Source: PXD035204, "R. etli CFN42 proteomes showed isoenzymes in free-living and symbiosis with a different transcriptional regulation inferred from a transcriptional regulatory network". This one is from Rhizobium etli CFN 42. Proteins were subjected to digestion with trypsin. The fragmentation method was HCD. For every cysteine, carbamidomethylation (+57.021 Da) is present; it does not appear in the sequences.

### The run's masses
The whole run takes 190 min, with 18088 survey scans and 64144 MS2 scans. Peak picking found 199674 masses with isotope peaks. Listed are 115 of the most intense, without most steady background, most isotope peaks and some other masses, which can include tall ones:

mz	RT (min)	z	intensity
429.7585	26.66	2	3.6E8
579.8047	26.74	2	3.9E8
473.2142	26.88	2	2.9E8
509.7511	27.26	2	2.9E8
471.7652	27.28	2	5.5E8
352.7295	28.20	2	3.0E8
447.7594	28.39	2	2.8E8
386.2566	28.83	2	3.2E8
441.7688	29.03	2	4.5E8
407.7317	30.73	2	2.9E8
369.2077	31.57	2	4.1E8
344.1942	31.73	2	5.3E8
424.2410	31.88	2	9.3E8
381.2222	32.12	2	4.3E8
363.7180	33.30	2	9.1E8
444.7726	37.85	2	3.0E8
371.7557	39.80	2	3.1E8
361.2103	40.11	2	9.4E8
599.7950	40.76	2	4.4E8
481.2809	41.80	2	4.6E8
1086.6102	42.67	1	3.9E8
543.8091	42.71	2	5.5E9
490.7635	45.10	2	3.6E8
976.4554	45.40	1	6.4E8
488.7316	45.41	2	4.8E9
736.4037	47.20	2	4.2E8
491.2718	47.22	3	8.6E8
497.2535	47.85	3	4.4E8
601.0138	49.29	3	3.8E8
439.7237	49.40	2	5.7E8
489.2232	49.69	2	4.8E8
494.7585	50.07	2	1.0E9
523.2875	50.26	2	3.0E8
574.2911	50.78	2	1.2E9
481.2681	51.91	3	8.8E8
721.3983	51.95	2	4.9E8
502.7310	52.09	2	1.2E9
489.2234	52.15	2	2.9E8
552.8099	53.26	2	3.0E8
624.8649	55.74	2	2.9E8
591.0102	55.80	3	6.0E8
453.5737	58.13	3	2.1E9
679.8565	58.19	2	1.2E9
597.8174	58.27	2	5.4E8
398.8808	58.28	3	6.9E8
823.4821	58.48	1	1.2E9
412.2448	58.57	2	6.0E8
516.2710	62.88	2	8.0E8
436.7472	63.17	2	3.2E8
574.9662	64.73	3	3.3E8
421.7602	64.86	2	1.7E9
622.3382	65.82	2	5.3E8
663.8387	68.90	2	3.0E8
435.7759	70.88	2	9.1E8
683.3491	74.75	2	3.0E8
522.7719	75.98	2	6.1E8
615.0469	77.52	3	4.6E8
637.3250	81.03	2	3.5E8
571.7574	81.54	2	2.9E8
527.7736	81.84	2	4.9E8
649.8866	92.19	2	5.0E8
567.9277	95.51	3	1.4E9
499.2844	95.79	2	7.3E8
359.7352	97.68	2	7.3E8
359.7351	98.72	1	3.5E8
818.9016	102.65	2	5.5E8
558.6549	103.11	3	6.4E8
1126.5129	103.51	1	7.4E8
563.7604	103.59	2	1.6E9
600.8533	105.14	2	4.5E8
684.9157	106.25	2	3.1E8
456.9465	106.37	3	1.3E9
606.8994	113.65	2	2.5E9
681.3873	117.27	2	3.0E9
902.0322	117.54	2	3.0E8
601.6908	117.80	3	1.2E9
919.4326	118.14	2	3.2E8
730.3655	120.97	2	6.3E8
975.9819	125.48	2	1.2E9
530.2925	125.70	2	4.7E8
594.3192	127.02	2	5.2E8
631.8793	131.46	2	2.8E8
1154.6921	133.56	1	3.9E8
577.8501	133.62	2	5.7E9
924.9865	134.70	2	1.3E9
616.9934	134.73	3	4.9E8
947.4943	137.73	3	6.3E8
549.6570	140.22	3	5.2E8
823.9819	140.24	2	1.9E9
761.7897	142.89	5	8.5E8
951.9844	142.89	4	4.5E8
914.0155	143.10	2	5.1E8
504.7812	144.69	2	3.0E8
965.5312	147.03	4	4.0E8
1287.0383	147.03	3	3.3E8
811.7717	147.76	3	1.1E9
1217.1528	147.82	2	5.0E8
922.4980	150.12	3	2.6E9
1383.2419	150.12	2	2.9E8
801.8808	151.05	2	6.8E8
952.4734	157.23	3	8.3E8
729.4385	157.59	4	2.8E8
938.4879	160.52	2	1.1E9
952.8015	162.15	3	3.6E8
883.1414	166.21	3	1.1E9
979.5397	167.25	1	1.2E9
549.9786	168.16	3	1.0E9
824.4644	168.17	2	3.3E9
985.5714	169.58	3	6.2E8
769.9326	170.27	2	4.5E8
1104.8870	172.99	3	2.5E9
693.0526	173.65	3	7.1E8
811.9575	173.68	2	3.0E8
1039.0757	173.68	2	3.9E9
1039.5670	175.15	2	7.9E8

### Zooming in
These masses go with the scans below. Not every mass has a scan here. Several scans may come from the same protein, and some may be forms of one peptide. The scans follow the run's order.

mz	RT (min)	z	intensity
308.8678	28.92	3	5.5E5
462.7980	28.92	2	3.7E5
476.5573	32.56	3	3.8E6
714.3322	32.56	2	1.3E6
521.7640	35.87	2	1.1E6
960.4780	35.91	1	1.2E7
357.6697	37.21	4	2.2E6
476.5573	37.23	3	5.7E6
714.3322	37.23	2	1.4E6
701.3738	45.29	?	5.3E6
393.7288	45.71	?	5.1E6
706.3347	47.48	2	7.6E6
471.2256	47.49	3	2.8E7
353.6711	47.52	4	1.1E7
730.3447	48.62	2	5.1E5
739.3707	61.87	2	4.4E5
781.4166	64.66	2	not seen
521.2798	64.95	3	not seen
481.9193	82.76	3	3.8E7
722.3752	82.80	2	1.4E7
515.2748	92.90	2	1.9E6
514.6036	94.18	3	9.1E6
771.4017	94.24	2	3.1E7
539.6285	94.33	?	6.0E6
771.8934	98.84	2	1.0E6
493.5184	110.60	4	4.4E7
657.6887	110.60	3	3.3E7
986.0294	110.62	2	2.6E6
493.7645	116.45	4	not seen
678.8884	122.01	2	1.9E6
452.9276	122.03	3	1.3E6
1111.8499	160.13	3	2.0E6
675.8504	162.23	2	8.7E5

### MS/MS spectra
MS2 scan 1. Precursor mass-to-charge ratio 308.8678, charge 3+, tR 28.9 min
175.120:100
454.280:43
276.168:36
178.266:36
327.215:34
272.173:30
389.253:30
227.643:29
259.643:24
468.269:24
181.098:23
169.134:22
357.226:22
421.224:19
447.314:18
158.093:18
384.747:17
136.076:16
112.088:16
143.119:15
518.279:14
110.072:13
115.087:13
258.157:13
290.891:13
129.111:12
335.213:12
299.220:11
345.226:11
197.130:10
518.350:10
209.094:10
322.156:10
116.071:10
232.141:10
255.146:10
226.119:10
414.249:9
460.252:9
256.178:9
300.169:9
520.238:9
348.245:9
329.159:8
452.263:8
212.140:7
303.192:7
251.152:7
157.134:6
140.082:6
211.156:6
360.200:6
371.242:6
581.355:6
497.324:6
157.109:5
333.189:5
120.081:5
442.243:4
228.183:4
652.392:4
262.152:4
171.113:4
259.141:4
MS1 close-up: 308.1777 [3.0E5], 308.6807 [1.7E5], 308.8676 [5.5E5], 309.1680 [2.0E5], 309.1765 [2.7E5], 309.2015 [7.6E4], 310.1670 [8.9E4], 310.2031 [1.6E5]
Rank 1: RVALGRPR
Assignment confidence: 99%
Identified fragments:
mz,ion
112.088,Imm-R-NH3
157.109,y1-H2O
158.093,y1-NH3
175.120,y1
212.140,b4-NH3(2+)
228.183,a2
255.146,y2-NH3
256.178,b2
272.173,y2
299.220,a3
303.192,prec-NH3(3+)
327.215,b3
335.213,y6(2+)
384.747,y7(2+)
468.269,y4-NH3
497.324,b5
581.355,y5-NH3
652.392,y6-NH3

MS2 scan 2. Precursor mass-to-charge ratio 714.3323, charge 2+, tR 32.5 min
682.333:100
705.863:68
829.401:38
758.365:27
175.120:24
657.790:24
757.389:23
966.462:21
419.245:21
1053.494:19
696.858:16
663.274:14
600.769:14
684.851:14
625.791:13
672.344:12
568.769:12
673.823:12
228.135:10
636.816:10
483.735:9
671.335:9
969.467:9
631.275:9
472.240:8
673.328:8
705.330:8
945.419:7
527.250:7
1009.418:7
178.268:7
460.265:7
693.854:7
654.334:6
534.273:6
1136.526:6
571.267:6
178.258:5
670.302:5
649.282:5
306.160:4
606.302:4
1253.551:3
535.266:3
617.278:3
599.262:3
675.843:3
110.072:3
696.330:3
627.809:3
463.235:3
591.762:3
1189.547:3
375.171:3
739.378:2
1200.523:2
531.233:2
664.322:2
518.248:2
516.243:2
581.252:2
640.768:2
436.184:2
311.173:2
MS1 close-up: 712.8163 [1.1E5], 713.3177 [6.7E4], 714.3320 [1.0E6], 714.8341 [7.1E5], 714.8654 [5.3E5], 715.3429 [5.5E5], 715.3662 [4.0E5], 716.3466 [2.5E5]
Rank 1: INM(+15.99)SHASHDLMR
Assignment confidence: 99%
Identified fragments:
mz,ion
110.072,Imm-H
175.120,y1
228.135,b2
306.160,y2
311.173,b3-CH4SO
375.171,b3
419.245,y3
483.735,y8(2+)
518.248,y9-H2O(2+)
527.250,y9(2+)
534.273,y4
535.266,b5-CH4SO
568.769,y10-CH4SO(2+)
571.267,a5
581.252,b5-H2O
591.762,y10-H2O(2+)
599.262,b5
600.769,y10(2+)
606.302,b6-CH4SO
625.791,y11-CH4SO(2+)
649.282,y11-NH3(2+)
657.790,y11(2+)
670.302,b6
671.335,y5
682.333,prec-CH4SO(2+)
705.330,prec-H2O(2+)
758.365,y6
829.401,y7
945.419,b9-CH4SO
966.462,y8
1009.418,b9
1053.494,y9
1136.526,y10-CH4SO
1189.547,b11-CH4SO
1200.523,y10
1253.551,b11
Apparently also in the isolation window: GIVTDRDPDRER [z=2] - y3 460.265, y5 672.344, b7 757.389, b9 969.467

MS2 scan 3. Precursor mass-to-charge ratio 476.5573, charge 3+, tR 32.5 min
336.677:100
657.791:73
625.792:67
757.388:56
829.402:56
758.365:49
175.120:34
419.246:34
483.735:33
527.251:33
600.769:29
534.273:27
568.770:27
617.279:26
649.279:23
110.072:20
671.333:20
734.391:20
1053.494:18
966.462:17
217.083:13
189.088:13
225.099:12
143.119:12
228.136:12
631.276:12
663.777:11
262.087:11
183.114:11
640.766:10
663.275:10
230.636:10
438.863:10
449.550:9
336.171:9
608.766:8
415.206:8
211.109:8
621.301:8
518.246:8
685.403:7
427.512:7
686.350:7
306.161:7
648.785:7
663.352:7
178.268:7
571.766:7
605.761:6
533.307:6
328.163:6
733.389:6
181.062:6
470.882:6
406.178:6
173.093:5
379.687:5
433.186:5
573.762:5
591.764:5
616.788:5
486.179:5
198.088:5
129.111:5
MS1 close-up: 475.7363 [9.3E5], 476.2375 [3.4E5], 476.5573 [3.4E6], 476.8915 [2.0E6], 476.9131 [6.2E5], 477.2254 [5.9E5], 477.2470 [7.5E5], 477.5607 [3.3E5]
Same neutral mass as scan 2, at another charge and at about the same time. Shared peaks include scan 2's y6, y7, y8, y8(2+), y9, y9(2+), y10(2+) and y11(2+).
Rank 1: INM(+15.99)SHASHDLMR
Assignment confidence: 99%
Identified fragments:
mz,ion
110.072,Imm-H
175.120,y1
211.109,b2-NH3
225.099,int SH
228.136,b2
262.087,int NM(+15.99)
306.161,y2
336.171,y5(2+)
379.687,y6(2+)
415.206,y7(2+)
419.246,y3
438.863,y11(3+)
470.882,prec-NH3(3+)
483.735,y8(2+)
486.179,int NM(+15.99)SH
518.246,y9-H2O(2+)
527.251,y9(2+)
534.273,y4
568.770,y10-CH4SO(2+)
591.764,y10-H2O(2+)
600.769,y10(2+)
625.792,y11-CH4SO(2+)
648.785,y11-H2O(2+)
649.279,y11-NH3(2+)
657.791,y11(2+)
671.333,y5
758.365,y6
829.402,y7
966.462,y8
1053.494,y9

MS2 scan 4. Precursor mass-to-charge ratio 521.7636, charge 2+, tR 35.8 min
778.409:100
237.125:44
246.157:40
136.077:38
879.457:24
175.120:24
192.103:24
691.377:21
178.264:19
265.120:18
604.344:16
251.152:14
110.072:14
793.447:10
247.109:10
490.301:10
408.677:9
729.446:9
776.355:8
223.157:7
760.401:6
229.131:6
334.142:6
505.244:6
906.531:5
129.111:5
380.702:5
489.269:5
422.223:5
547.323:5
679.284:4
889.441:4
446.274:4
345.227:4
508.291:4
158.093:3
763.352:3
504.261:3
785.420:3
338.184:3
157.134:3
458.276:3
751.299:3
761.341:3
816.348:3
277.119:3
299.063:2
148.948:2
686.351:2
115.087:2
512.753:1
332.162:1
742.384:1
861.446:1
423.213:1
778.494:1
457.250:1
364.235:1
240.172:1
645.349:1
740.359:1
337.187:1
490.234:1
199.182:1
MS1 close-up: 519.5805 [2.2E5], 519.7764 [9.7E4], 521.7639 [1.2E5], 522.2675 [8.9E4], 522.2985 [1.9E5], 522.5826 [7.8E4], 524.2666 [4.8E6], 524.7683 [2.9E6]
Rank 1: YTSSGTTGLR
Assignment confidence: 99%
Identified fragments:
mz,ion
136.077,Imm-Y
158.093,y1-NH3
175.120,y1
237.125,a2
247.109,b2-H2O
265.120,b2
334.142,b3-H2O
337.187,y7-H2O(2+)
345.227,y3
380.702,y8-H2O(2+)
446.274,y4
547.323,y5
604.344,y6
691.377,y7
760.401,y8-H2O
778.409,y8
861.446,y9-H2O
879.457,y9

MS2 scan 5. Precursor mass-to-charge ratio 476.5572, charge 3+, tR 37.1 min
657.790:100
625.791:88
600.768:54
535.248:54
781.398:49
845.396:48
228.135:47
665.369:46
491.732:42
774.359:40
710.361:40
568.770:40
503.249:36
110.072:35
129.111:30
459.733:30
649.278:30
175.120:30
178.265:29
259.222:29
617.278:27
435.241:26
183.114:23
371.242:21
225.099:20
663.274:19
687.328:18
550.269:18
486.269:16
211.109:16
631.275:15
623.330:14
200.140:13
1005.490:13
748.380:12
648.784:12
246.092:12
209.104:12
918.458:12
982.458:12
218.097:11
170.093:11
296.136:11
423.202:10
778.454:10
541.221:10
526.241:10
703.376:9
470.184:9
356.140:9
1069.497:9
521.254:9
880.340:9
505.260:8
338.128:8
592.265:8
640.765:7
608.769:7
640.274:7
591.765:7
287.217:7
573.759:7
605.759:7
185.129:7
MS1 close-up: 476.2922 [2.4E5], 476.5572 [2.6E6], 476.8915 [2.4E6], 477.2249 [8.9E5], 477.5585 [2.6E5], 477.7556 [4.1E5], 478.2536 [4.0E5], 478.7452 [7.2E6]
The same neutral mass as scan 2, in a different charge state, but 5 min later. A modification may sit on another residue here, which would move the fragments between the two sites. The peaks in common include scan 2's b2, y1, y10(2+) and y11(2+).
Rank 1: INMSHASHDLM(+15.99)R
Assignment confidence: 99%
Identified fragments:
mz,ion
110.072,Imm-H
175.120,y1
200.140,a2
209.104,int HA
211.109,b2-NH3
218.097,int NM-CO
225.099,int SH
228.135,b2
246.092,int NM
296.136,int SHA
338.128,int MSH-H2O
356.140,int MSH
371.242,y3-CH4SO
423.202,y7(2+)
435.241,y3
459.733,y8-CH4SO(2+)
470.184,int NMSH
486.269,y4-CH4SO
491.732,y8(2+)
503.249,y9-CH4SO(2+)
526.241,y9-H2O(2+)
535.248,y9(2+)
550.269,y4
568.770,y10-CH4SO(2+)
591.765,y10-H2O(2+)
592.265,y10-H2O(2+) isotope
600.768,y10(2+)
623.330,y5-CH4SO
625.791,y11-CH4SO(2+)
648.784,y11-H2O(2+)
649.278,y11-NH3(2+)
657.790,y11(2+)
687.328,y5
710.361,y6-CH4SO
774.359,y6
781.398,y7-CH4SO
845.396,y7
918.458,y8-CH4SO
982.458,y8
1005.490,y9-CH4SO
1069.497,y9

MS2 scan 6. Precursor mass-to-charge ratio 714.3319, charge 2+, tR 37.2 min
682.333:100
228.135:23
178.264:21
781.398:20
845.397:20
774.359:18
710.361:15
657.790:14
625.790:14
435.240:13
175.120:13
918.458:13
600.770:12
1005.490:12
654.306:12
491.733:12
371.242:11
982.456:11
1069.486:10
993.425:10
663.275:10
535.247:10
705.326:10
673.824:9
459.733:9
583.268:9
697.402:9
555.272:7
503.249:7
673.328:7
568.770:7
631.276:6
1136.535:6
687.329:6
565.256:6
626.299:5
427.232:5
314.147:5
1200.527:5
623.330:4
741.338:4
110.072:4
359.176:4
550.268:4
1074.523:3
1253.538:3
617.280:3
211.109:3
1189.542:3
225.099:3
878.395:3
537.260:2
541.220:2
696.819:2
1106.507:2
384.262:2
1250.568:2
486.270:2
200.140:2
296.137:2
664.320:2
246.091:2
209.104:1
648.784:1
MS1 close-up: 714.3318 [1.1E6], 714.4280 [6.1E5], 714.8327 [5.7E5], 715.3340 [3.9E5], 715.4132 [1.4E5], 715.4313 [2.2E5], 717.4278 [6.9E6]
Same neutral mass as scan 5, at another charge and at about the same time. Recurring here: scan 5's y6, y7, y8, y8(2+), y9, y9(2+), y10(2+) and y11(2+).
Rank 1: INMSHASHDLM(+15.99)R
Assignment confidence: 99%
Identified fragments:
mz,ion
110.072,Imm-H
175.120,y1
200.140,a2
209.104,int HA
211.109,b2-NH3
225.099,int SH
228.135,b2
246.091,int NM
296.137,int SHA
359.176,b3
371.242,y3-CH4SO
435.240,y3
459.733,y8-CH4SO(2+)
486.270,y4-CH4SO
491.733,y8(2+)
503.249,y9-CH4SO(2+)
535.247,y9(2+)
550.268,y4
555.272,a5
565.256,b5-H2O
568.770,y10-CH4SO(2+)
583.268,b5
600.770,y10(2+)
623.330,y5-CH4SO
625.790,y11-CH4SO(2+)
648.784,y11-H2O(2+)
654.306,b6
657.790,y11(2+)
682.333,prec-CH4SO(2+)
687.329,y5
705.326,prec-H2O(2+)
710.361,y6-CH4SO
741.338,b7
774.359,y6
781.398,y7-CH4SO
845.397,y7
878.395,b8
918.458,y8-CH4SO
982.456,y8
993.425,b9
1005.490,y9-CH4SO
1069.486,y9
1106.507,b10
1136.535,y10-CH4SO
1189.542,b11-CH4SO
1200.527,y10
1250.568,y11-CH4SO
1253.538,b11

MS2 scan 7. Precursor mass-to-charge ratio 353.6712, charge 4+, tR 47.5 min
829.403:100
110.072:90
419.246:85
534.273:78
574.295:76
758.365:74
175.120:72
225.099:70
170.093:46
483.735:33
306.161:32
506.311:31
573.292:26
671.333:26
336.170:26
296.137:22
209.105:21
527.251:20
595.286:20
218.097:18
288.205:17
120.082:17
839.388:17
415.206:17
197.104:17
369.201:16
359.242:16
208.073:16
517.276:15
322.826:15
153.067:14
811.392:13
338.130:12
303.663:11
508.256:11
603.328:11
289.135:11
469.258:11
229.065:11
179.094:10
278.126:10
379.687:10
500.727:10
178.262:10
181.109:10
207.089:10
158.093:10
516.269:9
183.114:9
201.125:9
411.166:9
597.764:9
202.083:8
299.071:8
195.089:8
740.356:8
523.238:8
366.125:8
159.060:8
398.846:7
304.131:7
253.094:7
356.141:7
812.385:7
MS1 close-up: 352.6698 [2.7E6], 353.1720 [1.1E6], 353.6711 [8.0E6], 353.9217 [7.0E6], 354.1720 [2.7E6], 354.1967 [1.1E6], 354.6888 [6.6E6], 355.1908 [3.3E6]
Against scan 6, the neutral mass is about 15.99 Da lighter. The peaks in common include scan 6's y1. Shifted by that mass: scan 6's y3 to 419.246, y4 to 534.273, y5 to 671.333, y6 to 758.365, y7 to 829.403.
Rank 1: INMSHASHDLMR
Assignment confidence: 99%
Identified fragments:
mz,ion
110.072,Imm-H
158.093,y1-NH3
175.120,y1
181.109,int HA-CO
197.104,int SH-CO
207.089,int SH-H2O
209.105,int HA
225.099,int SH
253.094,int HD
278.126,int SHA-H2O
289.135,y2-NH3
296.137,int SHA
306.161,y2
322.826,y8(3+)
336.170,y5(2+)
338.130,int MSH-H2O
356.141,int MSH
379.687,y6(2+)
411.166,int ASHD
415.206,y7(2+)
419.246,y3
483.735,y8(2+)
527.251,y9(2+)
534.273,y4
671.333,y5
740.356,y6-H2O
758.365,y6
811.392,y7-H2O
829.403,y7

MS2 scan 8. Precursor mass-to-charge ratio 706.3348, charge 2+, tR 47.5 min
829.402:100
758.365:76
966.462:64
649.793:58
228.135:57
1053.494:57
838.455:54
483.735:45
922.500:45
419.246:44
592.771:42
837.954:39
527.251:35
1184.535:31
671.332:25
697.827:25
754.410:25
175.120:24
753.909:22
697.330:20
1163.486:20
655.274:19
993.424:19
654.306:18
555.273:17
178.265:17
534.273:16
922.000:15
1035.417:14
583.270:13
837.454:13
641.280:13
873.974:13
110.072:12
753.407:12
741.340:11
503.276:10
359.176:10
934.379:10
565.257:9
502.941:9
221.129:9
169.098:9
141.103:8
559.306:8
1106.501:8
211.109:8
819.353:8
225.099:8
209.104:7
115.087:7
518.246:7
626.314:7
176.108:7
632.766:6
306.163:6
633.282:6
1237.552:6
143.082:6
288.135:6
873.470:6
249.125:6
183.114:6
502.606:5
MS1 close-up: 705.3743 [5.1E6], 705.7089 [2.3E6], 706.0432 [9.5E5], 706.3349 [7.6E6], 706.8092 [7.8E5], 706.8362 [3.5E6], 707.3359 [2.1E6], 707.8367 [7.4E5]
The same neutral mass as scan 7, in a different charge state and at about the same time. Recurring here: that scan's y2, y3, y4, y5, y6, y7, y8(2+) and y9(2+).
Rank 1: INMSHASHDLMR
Assignment confidence: 99%
Identified fragments:
mz,ion
110.072,Imm-H
175.120,y1
209.104,int HA
211.109,b2-NH3
225.099,int SH
228.135,b2
306.163,y2
359.176,b3
419.246,y3
483.735,y8(2+)
518.246,y9-H2O(2+)
527.251,y9(2+)
534.273,y4
555.273,a5
565.257,b5-H2O
583.270,b5
592.771,y10(2+)
626.314,a6
641.280,y11-NH3(2+)
649.793,y11(2+)
654.306,b6
671.332,y5
697.330,prec-H2O(2+)
697.827,prec-NH3(2+)
741.340,b7
758.365,y6
829.402,y7
966.462,y8
993.424,b9
1053.494,y9
1106.501,b10
1184.535,y10
1237.552,b11

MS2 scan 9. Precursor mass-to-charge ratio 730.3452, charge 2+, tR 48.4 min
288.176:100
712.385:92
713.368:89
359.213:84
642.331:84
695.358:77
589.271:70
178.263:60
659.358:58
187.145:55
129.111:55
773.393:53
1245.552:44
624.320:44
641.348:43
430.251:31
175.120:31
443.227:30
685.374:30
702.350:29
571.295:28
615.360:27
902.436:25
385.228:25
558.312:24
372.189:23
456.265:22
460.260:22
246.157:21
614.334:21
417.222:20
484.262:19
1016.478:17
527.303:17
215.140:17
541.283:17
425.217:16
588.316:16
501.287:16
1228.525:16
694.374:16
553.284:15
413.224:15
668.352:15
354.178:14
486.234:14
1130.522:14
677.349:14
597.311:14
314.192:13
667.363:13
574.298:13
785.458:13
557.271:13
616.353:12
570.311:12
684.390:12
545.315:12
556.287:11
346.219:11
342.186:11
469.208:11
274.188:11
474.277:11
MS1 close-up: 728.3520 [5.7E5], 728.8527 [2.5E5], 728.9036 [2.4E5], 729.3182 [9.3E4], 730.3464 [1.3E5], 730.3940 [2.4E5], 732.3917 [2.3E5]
Rank 1: TLDNNEALGDQNR
Assignment confidence: 99%
Identified fragments:
mz,ion
175.120,y1
187.145,a2
215.140,b2
417.222,y3
589.271,y5
702.350,y6
773.393,y7
902.436,y8
1016.478,y9
1130.522,y10
1228.525,y11-NH3
1245.552,y11

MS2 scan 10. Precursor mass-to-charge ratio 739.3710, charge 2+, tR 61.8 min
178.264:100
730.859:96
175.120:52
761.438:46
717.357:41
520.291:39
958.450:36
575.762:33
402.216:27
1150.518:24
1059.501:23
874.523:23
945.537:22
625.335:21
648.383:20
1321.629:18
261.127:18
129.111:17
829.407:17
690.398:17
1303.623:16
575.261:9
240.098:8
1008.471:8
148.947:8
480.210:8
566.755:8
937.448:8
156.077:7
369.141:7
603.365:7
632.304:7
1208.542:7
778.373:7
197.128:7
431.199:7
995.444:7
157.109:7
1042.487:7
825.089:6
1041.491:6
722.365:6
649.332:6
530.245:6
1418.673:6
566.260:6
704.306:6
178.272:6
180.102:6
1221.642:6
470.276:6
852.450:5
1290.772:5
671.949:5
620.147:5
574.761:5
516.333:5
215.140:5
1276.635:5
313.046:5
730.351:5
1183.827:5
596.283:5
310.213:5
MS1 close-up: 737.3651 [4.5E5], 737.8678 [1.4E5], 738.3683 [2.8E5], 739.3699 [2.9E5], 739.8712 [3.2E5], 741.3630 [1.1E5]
Rank 1: RLAETEEETPFR
Assignment confidence: 99%
Identified fragments:
mz,ion
157.109,y1-H2O
175.120,y1
402.216,y3-NH3
470.276,b4
520.291,y4
530.245,b9(2+)
632.304,y5-NH3
649.332,y5
730.351,prec-H2O(2+)
730.859,prec-NH3(2+)
778.373,y6
829.407,b7
958.450,b8
1008.471,y8
1041.491,b9-H2O
1042.487,b9-NH3
1059.501,b9
1208.542,y10
1303.623,b11
1321.629,y11

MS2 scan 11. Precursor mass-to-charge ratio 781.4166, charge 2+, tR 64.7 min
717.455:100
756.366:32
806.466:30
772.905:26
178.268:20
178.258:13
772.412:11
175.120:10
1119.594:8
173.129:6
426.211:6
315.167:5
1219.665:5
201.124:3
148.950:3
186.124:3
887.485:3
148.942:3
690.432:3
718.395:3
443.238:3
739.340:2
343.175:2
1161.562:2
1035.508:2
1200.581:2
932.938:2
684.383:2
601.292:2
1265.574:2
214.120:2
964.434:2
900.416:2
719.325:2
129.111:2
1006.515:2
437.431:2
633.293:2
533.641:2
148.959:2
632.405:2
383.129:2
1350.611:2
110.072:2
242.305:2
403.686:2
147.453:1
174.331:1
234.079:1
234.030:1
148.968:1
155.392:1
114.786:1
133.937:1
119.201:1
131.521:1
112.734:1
Rank 1: RGEGGIADHILPGNR
Assignment confidence: 90%
Identified fragments:
mz,ion
110.072,Imm-H
175.120,y1
343.175,b3
426.211,y4-NH3
443.238,y4
739.340,b8-NH3
756.366,b8
772.412,prec-H2O(2+)
772.905,prec-NH3(2+)
806.466,y7
1006.515,b10
1119.594,b11
1219.665,y12

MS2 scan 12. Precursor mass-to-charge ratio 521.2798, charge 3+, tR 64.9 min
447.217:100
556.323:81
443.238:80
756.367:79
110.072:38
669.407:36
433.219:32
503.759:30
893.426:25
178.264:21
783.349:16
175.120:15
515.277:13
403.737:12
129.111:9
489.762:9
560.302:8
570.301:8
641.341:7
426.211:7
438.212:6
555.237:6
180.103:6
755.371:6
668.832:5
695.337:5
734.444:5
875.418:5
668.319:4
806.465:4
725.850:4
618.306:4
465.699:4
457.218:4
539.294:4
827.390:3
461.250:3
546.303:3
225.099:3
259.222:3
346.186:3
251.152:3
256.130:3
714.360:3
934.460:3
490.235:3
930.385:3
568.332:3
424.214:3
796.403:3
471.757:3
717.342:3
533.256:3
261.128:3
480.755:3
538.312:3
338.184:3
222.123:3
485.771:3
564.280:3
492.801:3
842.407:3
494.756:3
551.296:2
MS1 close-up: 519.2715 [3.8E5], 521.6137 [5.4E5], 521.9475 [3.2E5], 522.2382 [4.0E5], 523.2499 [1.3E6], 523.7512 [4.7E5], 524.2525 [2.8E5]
The same neutral mass as scan 11, at another charge and at about the same time. Shared peaks include scan 11's b8, y1, y4 and y7.
Rank 1: RGEGGIADHILPGNR
Assignment confidence: 99%
Identified fragments:
mz,ion
110.072,Imm-H
175.120,y1
222.123,y4(2+)
251.152,int HI
346.186,y3
403.737,y7(2+)
426.211,y4-NH3
438.212,b9-H2O(2+)
443.238,y4
447.217,b9(2+)
457.218,b5
461.250,y8(2+)
494.756,b10-H2O(2+)
503.759,b10(2+)
515.277,prec-H2O(3+)
539.294,y5-NH3
551.296,b11-H2O(2+)
556.323,y5
560.302,b11(2+)
570.301,b6
641.341,b7
669.407,y6
756.367,b8
806.465,y7
875.418,b9-H2O
893.426,b9

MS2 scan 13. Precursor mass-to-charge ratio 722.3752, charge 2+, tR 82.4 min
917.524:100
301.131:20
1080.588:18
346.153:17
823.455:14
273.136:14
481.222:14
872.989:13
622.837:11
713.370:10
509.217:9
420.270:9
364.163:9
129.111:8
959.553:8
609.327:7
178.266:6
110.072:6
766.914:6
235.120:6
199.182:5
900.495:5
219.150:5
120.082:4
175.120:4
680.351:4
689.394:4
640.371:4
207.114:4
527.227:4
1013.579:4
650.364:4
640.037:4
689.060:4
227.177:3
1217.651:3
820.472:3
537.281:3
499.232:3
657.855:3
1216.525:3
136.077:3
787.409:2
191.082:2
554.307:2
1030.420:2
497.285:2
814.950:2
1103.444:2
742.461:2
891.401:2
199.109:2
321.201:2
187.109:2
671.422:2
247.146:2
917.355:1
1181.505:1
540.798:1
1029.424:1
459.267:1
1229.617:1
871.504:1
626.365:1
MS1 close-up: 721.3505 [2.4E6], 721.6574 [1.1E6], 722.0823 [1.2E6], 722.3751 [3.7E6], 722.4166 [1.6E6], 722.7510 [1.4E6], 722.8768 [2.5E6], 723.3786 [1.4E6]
Rank 1: EPHYPGIIYAQR
Assignment confidence: 99%
Identified fragments:
mz,ion
110.072,Imm-H
136.077,Imm-Y
175.120,y1
199.109,a2
199.182,int II-CO
227.177,int II
235.120,int PH
273.136,int HY-CO
301.131,int HY
346.153,b3-H2O
364.163,b3
459.267,y8(2+)
499.232,a4
509.217,b4-H2O
527.227,b4
537.281,y4
540.798,y9(2+)
609.327,y10(2+)
650.364,y5
657.855,y11(2+)
713.370,prec-H2O(2+)
820.472,y7
900.495,y8-NH3
917.524,y8
1080.588,y9
1217.651,y10

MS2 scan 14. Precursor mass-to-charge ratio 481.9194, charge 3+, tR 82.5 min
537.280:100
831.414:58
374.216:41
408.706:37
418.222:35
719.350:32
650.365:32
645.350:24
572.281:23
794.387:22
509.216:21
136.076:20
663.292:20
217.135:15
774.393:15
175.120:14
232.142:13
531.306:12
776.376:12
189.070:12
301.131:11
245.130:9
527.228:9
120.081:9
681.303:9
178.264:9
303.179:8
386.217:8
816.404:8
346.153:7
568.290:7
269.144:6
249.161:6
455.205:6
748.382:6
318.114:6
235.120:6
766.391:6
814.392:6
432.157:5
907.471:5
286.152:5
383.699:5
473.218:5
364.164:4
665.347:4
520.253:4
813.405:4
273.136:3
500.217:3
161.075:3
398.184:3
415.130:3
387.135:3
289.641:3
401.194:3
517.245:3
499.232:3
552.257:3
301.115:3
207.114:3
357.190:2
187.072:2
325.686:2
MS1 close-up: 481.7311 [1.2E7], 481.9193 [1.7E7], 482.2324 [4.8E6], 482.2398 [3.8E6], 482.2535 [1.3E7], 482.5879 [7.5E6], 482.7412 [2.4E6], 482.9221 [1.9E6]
The same neutral mass as scan 13, at another charge and at about the same time. The peaks in common include scan 13's b3, b4, y1, y4 and y5.
Rank 1: EPHYPGIIYAQR
Assignment confidence: 99%
Identified fragments:
mz,ion
136.076,Imm-Y
175.120,y1
235.120,int PH
269.144,y4(2+)
273.136,int HY-CO
286.152,y2-NH3
301.131,int HY
303.179,y2
325.686,y5(2+)
346.153,b3-H2O
357.190,y3-NH3
364.164,b3
374.216,y3
398.184,int PHY
455.205,int HYPG
499.232,a4
509.216,b4-H2O
520.253,y4-NH3
527.228,b4
537.280,y4
552.257,int PHYPG
650.365,y5
663.292,b6-H2O
665.347,int PHYPGI
681.303,b6
766.391,a7
776.376,b7-H2O
794.387,b7
907.471,b8

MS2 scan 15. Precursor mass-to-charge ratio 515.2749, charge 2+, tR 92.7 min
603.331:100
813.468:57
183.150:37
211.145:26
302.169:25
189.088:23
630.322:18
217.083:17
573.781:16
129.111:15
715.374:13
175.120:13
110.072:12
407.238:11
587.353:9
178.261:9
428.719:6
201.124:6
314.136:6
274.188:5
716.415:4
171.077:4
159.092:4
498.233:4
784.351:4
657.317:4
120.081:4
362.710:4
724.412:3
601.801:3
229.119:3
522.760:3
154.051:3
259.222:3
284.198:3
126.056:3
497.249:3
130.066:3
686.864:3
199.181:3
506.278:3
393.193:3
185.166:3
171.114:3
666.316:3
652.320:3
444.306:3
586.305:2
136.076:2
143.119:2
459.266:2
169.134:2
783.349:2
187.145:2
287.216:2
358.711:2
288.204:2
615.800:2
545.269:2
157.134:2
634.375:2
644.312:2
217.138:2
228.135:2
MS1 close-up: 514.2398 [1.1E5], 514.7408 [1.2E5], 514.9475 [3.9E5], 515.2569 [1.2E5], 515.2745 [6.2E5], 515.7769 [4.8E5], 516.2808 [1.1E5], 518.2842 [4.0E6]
Rank 1: SEPLPLSMR
Assignment confidence: 99%
Identified fragments:
mz,ion
175.120,y1
183.150,int PL-CO
189.088,a2
201.124,int LS
211.145,int PL
217.083,b2
302.169,y5(2+)
314.136,b3
358.711,y6(2+)
393.193,y3
407.238,y7(2+)
506.278,y4
586.305,y5-NH3
603.331,y5
716.415,y6
813.468,y7

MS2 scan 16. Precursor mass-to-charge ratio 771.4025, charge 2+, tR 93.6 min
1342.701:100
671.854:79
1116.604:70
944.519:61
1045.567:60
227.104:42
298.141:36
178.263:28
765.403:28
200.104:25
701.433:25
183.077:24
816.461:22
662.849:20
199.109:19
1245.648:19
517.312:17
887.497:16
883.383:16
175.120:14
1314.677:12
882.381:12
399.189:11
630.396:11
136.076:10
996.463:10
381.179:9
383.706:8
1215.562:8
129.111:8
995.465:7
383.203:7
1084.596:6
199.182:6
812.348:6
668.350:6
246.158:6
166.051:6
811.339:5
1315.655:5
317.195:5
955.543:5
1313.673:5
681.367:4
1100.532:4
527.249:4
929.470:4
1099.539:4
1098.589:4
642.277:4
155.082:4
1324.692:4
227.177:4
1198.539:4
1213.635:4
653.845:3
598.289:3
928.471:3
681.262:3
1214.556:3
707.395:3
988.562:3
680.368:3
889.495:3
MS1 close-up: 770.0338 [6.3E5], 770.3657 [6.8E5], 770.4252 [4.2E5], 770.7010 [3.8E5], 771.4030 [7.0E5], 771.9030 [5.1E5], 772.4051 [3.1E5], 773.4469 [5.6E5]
Rank 1: AQPEATGADAISLAAR
Assignment confidence: 99%
Identified fragments:
mz,ion
175.120,y1
183.077,b2-NH3
199.109,int PE-CO
200.104,b2
227.104,int PE
246.158,y2
298.141,int PEA
317.195,y3
399.189,int PEAT
517.312,y5
527.249,int PEATGA
598.289,b6
630.396,y6
662.849,y14-H2O(2+)
671.854,y14(2+)
701.433,y7
816.461,y8
887.497,y9
944.519,y10
1045.567,y11
1098.589,y12-H2O
1116.604,y12
1245.648,y13
1324.692,y14-H2O
1342.701,y14
Apparently also in the isolation window: AMGHGDEIAIVDGNYPGVEHAR [z=3] - y6 668.350, y7 765.403, b8 811.339, b9 882.381, y8 928.471, b10 995.465, y10 1099.539, y11 1214.556

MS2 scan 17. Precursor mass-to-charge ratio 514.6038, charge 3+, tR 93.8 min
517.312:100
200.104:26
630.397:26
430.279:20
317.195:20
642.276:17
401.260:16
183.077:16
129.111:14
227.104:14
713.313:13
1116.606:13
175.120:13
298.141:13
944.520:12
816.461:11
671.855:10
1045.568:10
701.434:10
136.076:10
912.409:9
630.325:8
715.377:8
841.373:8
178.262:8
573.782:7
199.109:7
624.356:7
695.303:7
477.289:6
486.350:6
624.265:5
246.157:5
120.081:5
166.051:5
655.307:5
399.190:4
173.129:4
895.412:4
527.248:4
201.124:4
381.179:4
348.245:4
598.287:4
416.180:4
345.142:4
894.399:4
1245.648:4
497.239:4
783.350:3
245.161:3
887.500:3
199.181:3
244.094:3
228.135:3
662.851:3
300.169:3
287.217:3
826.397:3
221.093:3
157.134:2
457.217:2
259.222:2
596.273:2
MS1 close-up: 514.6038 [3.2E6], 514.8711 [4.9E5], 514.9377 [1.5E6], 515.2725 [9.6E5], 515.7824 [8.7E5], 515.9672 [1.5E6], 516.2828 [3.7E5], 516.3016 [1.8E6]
The same neutral mass as scan 16, in a different charge state and at about the same time. Recurring here: scan 16's y7, y8, y9, y10, y11, y12, y13 and y14(2+).
Rank 1: AQPEATGADAISLAAR
Assignment confidence: 99%
Identified fragments:
mz,ion
173.129,int IS-CO
175.120,y1
183.077,b2-NH3
199.109,int PE-CO
200.104,b2
201.124,int IS
227.104,int PE
244.094,int GAD
246.157,y2
298.141,int PEA
300.169,y3-NH3
317.195,y3
345.142,int TGAD
399.190,int PEAT
430.279,y4
497.239,b5
517.312,y5
527.248,int PEATGA
598.287,b6
630.397,y6
655.307,b7
662.851,y14-H2O(2+)
671.855,y14(2+)
701.434,y7
816.461,y8
841.373,b9
887.500,y9
894.399,b10-H2O
912.409,b10
944.520,y10
1045.568,y11
1116.606,y12
1245.648,y13

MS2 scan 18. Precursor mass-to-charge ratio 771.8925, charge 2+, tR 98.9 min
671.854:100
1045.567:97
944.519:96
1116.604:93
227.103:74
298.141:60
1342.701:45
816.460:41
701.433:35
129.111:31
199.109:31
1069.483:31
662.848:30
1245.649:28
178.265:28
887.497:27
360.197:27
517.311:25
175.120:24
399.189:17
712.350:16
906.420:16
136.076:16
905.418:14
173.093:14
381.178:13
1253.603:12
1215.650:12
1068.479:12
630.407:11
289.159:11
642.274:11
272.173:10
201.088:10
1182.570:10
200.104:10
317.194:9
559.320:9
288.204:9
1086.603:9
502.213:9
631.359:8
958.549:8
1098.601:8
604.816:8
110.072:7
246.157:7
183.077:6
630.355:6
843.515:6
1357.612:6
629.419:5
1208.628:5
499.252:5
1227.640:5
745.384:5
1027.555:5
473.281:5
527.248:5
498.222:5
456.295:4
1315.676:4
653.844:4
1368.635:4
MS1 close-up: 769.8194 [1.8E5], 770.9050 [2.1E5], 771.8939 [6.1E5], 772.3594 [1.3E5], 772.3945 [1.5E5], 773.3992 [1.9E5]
Relative to scan 16, this peptide measures about 0.98 Da heavier. Shared peaks include that scan's y8, y9, y10, y11, y12, y13, y14 and y14(2+). Moved by the same mass: that scan's b2 to 201.088.
Rank 1: AQ(+0.98)PEATGADAISLAAR
Assignment confidence: 95%
Identified fragments:
mz,ion
173.093,a2
175.120,y1
183.077,b2-H2O
199.109,int Q(+0.98)P-CO
201.088,b2
227.103,int Q(+0.98)P
246.157,y2
298.141,b3
317.194,y3
399.189,int PEAT
498.222,b5
517.311,y5
527.248,int PEATGA
662.848,y14-H2O(2+)
671.854,y14(2+)
701.433,y7
816.460,y8
887.497,y9
944.519,y10
1027.555,y11-H2O
1045.567,y11
1098.601,y12-H2O
1116.604,y12
1227.640,y13-H2O
1245.649,y13
1342.701,y14

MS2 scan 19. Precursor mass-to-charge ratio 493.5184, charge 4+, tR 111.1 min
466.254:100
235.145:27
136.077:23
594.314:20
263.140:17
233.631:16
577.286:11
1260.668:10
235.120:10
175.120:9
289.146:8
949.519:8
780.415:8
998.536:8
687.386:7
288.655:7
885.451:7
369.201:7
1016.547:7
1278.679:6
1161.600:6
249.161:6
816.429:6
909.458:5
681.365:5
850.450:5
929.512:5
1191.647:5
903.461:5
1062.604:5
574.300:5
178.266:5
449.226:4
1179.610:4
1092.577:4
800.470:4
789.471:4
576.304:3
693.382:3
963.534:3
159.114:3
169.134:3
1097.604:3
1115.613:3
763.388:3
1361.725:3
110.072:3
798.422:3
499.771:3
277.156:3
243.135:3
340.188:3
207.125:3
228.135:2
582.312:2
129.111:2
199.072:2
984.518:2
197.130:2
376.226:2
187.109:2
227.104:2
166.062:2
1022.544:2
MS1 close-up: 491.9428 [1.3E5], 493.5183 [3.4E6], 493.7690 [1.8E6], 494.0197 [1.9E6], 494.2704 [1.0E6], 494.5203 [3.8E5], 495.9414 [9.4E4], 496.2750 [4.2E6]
Rank 1: VYLPHPEILESVQPGHR
Assignment confidence: 99%
Identified fragments:
mz,ion
110.072,Imm-H
136.077,Imm-Y
159.114,int SV-CO
175.120,y1
187.109,int SV
207.125,int PH-CO
227.104,int PE
228.135,int VQ
233.631,y4(2+)
235.120,int PH
235.145,a2
243.135,int EI
249.161,int YL-CO
263.140,b2
277.156,int YL
289.146,y5-NH3(2+)
340.188,int PEI
369.201,y3
376.226,b3
449.226,y4-NH3
466.254,y4
574.300,int PHPEI
577.286,y5-NH3
582.312,int PEILE
594.314,y5
681.365,y12(2+)
687.386,int PHPEIL
693.382,y6
763.388,y7-NH3
780.415,y7
798.422,y14(2+)
909.458,y8
949.519,b8
1022.544,y9
1062.604,b9
1191.647,b10
1260.668,b11-H2O
1278.679,b11
1361.725,y12

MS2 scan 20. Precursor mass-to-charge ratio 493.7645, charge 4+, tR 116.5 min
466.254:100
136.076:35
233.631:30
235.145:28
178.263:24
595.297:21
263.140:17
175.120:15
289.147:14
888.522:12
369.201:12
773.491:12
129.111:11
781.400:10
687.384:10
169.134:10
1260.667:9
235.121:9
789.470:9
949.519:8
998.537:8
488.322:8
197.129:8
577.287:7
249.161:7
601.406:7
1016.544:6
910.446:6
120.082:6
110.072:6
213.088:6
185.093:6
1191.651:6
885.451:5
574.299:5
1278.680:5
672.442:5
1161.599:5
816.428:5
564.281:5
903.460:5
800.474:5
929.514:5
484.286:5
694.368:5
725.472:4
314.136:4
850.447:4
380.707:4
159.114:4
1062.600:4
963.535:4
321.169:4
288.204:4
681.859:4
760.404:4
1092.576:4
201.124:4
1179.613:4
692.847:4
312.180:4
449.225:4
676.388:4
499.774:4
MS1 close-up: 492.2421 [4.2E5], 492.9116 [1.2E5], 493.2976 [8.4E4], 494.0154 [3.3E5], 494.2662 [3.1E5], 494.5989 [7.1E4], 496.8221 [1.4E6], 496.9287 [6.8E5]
Against scan 19, the neutral mass is about 0.98 Da heavier. Shared peaks include that scan's b8, b9, b10, b11, y1, y3, y4 and y4(2+). Moved by the same mass, divided by the ion's charge: scan 19's y5 to 595.297, y6 to 694.368, y7 to 781.400, y8 to 910.446, y12(2+) to 681.859.
Rank 1: VYLPHPEILESVQ(+0.98)PGHR
Assignment confidence: 99%
Identified fragments:
mz,ion
110.072,Imm-H
136.076,Imm-Y
175.120,y1
233.631,y4(2+)
235.121,int PH
235.145,a2
263.140,b2
312.180,y2
369.201,y3
449.225,y4-NH3
466.254,y4
574.299,int PHPEI
595.297,y5
681.859,y12(2+)
687.384,int PHPEIL
694.368,y6
781.400,y7
910.446,y8
949.519,b8
1062.600,b9
1191.651,b10
1260.667,b11-H2O
1278.680,b11

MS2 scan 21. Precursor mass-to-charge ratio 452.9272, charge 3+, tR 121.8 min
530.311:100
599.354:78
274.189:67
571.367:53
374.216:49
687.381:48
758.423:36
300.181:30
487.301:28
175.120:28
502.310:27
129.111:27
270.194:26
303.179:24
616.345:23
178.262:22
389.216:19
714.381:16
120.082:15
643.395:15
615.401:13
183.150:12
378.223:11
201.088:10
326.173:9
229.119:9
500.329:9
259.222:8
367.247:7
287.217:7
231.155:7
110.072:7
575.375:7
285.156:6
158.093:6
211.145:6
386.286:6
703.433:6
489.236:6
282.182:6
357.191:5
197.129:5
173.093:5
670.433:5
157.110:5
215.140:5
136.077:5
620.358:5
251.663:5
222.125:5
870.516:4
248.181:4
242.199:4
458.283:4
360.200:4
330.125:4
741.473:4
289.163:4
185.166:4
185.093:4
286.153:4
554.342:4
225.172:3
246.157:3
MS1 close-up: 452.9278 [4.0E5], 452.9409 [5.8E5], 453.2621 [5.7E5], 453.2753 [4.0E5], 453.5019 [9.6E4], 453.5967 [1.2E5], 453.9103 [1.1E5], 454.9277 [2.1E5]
Rank 1: RIPYIDPLDVR
Assignment confidence: 99%
Identified fragments:
mz,ion
136.077,Imm-Y
157.110,y1-H2O
158.093,y1-NH3
175.120,y1
183.150,int IP-CO
211.145,int IP
229.119,int ID
242.199,a2
270.194,b2
274.189,y2
300.181,y5(2+)
326.173,int IDP
367.247,b3
389.216,y3
489.236,int PYID
530.311,b4
599.354,y5
615.401,a5
643.395,b5
714.381,y6
758.423,b6

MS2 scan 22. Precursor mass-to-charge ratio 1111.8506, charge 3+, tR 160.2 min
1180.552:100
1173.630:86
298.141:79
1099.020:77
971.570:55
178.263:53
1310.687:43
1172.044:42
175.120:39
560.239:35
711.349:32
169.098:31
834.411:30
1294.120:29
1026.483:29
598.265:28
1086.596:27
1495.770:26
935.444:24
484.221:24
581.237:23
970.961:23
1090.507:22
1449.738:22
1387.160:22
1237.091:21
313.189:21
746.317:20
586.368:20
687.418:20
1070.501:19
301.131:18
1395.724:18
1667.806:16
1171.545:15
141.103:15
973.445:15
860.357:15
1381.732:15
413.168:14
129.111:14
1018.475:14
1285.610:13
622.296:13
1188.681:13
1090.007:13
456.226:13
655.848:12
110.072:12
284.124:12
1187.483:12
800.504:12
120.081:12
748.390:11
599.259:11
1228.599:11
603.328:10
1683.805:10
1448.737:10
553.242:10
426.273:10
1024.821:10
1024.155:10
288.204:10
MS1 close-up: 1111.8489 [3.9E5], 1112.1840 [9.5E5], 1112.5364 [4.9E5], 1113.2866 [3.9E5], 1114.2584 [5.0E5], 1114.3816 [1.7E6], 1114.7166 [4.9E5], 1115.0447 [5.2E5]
Rank 1: FDPAEWNIYGAQASDGDNAHSDGNLTGQLLR via the M+1 peak
Assignment confidence: 99%
Identified fragments:
mz,ion
110.072,Imm-H
120.081,Imm-F
141.103,int PA-CO
169.098,int PA
175.120,y1
284.124,int DPA
288.204,y2
298.141,int PAE
301.131,int WN
413.168,int DPAE
484.221,int PAEW
560.239,b5
586.368,y5
598.265,int PAEWN
655.848,y12(2+)
687.418,y6
711.349,int PAEWNI
746.317,b6
748.390,y14(2+)
800.504,y7
834.411,y16(2+)
860.357,b7
935.444,y18(2+)
970.961,y19(2+)
971.570,y9
973.445,b8
1024.155,y29(3+)
1026.483,y20-NH3(2+)
1070.501,y21(2+)
1086.596,y10
1090.007,y22-H2O(2+)
1090.507,y22-NH3(2+)
1099.020,y22(2+)
1171.545,y23-H2O(2+)
1172.044,y23-NH3(2+)
1173.630,y11
1180.552,y23(2+)
1237.091,y24(2+)
1285.610,y25-NH3(2+)
1294.120,y25(2+)
1310.687,y12
1381.732,y13
1387.160,y26(2+)
1495.770,y14
1667.806,y16

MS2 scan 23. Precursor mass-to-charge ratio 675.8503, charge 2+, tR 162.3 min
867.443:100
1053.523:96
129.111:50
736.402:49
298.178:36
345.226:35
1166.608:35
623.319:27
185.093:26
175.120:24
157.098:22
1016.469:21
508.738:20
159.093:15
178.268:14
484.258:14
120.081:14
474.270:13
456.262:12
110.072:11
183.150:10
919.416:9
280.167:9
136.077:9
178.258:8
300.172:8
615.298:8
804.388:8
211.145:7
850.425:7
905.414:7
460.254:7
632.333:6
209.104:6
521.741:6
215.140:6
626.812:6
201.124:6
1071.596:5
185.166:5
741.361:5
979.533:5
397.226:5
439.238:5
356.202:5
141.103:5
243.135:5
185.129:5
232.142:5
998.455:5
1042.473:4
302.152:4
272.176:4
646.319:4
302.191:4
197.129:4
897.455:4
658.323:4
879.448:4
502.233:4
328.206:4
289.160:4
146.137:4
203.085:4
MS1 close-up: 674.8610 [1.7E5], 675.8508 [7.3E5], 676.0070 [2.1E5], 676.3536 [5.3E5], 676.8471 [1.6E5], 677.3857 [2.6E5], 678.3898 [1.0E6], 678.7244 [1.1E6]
Rank 1: SPLWMLYDGIR
Assignment confidence: 99%
Identified fragments:
mz,ion
136.077,Imm-Y
157.098,a2
159.093,Imm-W
175.120,y1
183.150,int PL-CO
185.093,b2
211.145,int PL
272.176,int LW-CO
280.167,b3-H2O
298.178,b3
300.172,int LW
345.226,y3
397.226,int PLW
456.262,a4
460.254,y4
484.258,b4
615.298,b5
623.319,y5
632.333,y10(2+)
736.402,y6
867.443,y7
1053.523,y8
1166.608,y9

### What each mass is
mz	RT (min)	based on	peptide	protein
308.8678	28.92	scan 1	RVALGRPR	Hypothetical conserved protein (Q2K6F2)
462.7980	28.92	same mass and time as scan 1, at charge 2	RVALGRPR	Hypothetical conserved protein (Q2K6F2)
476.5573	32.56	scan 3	INM(+15.99)SHASHDLMR	pykA
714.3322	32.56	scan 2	INM(+15.99)SHASHDLMR	pykA
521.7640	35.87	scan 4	YTSSGTTGLR	pykA
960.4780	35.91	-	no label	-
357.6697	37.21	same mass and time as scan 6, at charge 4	INMSHASHDLM(+15.99)R	pykA
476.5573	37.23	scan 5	INMSHASHDLM(+15.99)R	pykA
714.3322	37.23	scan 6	INMSHASHDLM(+15.99)R	pykA
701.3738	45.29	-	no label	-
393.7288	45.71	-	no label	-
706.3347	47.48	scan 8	INMSHASHDLMR	pykA
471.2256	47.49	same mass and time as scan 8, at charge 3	INMSHASHDLMR	pykA
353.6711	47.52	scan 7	INMSHASHDLMR	pykA
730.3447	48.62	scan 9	TLDNNEALGDQNR	pykA
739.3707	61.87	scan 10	RLAETEEETPFR	Hypothetical conserved protein (Q2K6F2)
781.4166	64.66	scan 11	RGEGGIADHILPGNR	Hypothetical conserved protein (Q2K6F2)
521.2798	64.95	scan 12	RGEGGIADHILPGNR	Hypothetical conserved protein (Q2K6F2)
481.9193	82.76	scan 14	EPHYPGIIYAQR	pykA
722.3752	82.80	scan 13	EPHYPGIIYAQR	pykA
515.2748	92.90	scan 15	SEPLPLSMR	Hypothetical conserved protein (Q2K6F2)
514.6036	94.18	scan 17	AQPEATGADAISLAAR	pykA
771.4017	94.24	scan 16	AQPEATGADAISLAAR	pykA
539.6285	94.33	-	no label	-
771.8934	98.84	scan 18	AQ(+0.98)PEATGADAISLAAR	pykA
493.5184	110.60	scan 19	VYLPHPEILESVQPGHR	pykA
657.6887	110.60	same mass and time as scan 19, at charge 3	VYLPHPEILESVQPGHR	pykA
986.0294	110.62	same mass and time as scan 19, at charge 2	VYLPHPEILESVQPGHR	pykA
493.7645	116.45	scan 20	VYLPHPEILESVQ(+0.98)PGHR	pykA
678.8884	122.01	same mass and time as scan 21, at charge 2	RIPYIDPLDVR	Hypothetical conserved protein (Q2K6F2)
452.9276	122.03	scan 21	RIPYIDPLDVR	Hypothetical conserved protein (Q2K6F2)
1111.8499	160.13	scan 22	FDPAEWNIYGAQASDGDNAHSDGNLTGQLLR via the M+1 peak	Hypothetical conserved protein (Q2K6F2)
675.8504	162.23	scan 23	SPLWMLYDGIR	Hypothetical conserved protein (Q2K6F2)

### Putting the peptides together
- Scans 1, 10, 11, 12, 15, 21, 22 and 23: 7 peptides of Hypothetical conserved protein (RHE_CH02816, Q2K6F2). These scans cover residues 8-22, 79-90, 115-122, 158-168, 265-295 and 321-340 of its 367 residues.
- Scans 2, 3, 4, 5, 6, 7, 8, 9, 13, 14, 16, 17, 18, 19 and 20: 6 peptides of Pyruvate kinase (pykA, Q2K4D8). These scans cover residues 37-48, 95-124, 337-364 and 378-387 of its 480 residues.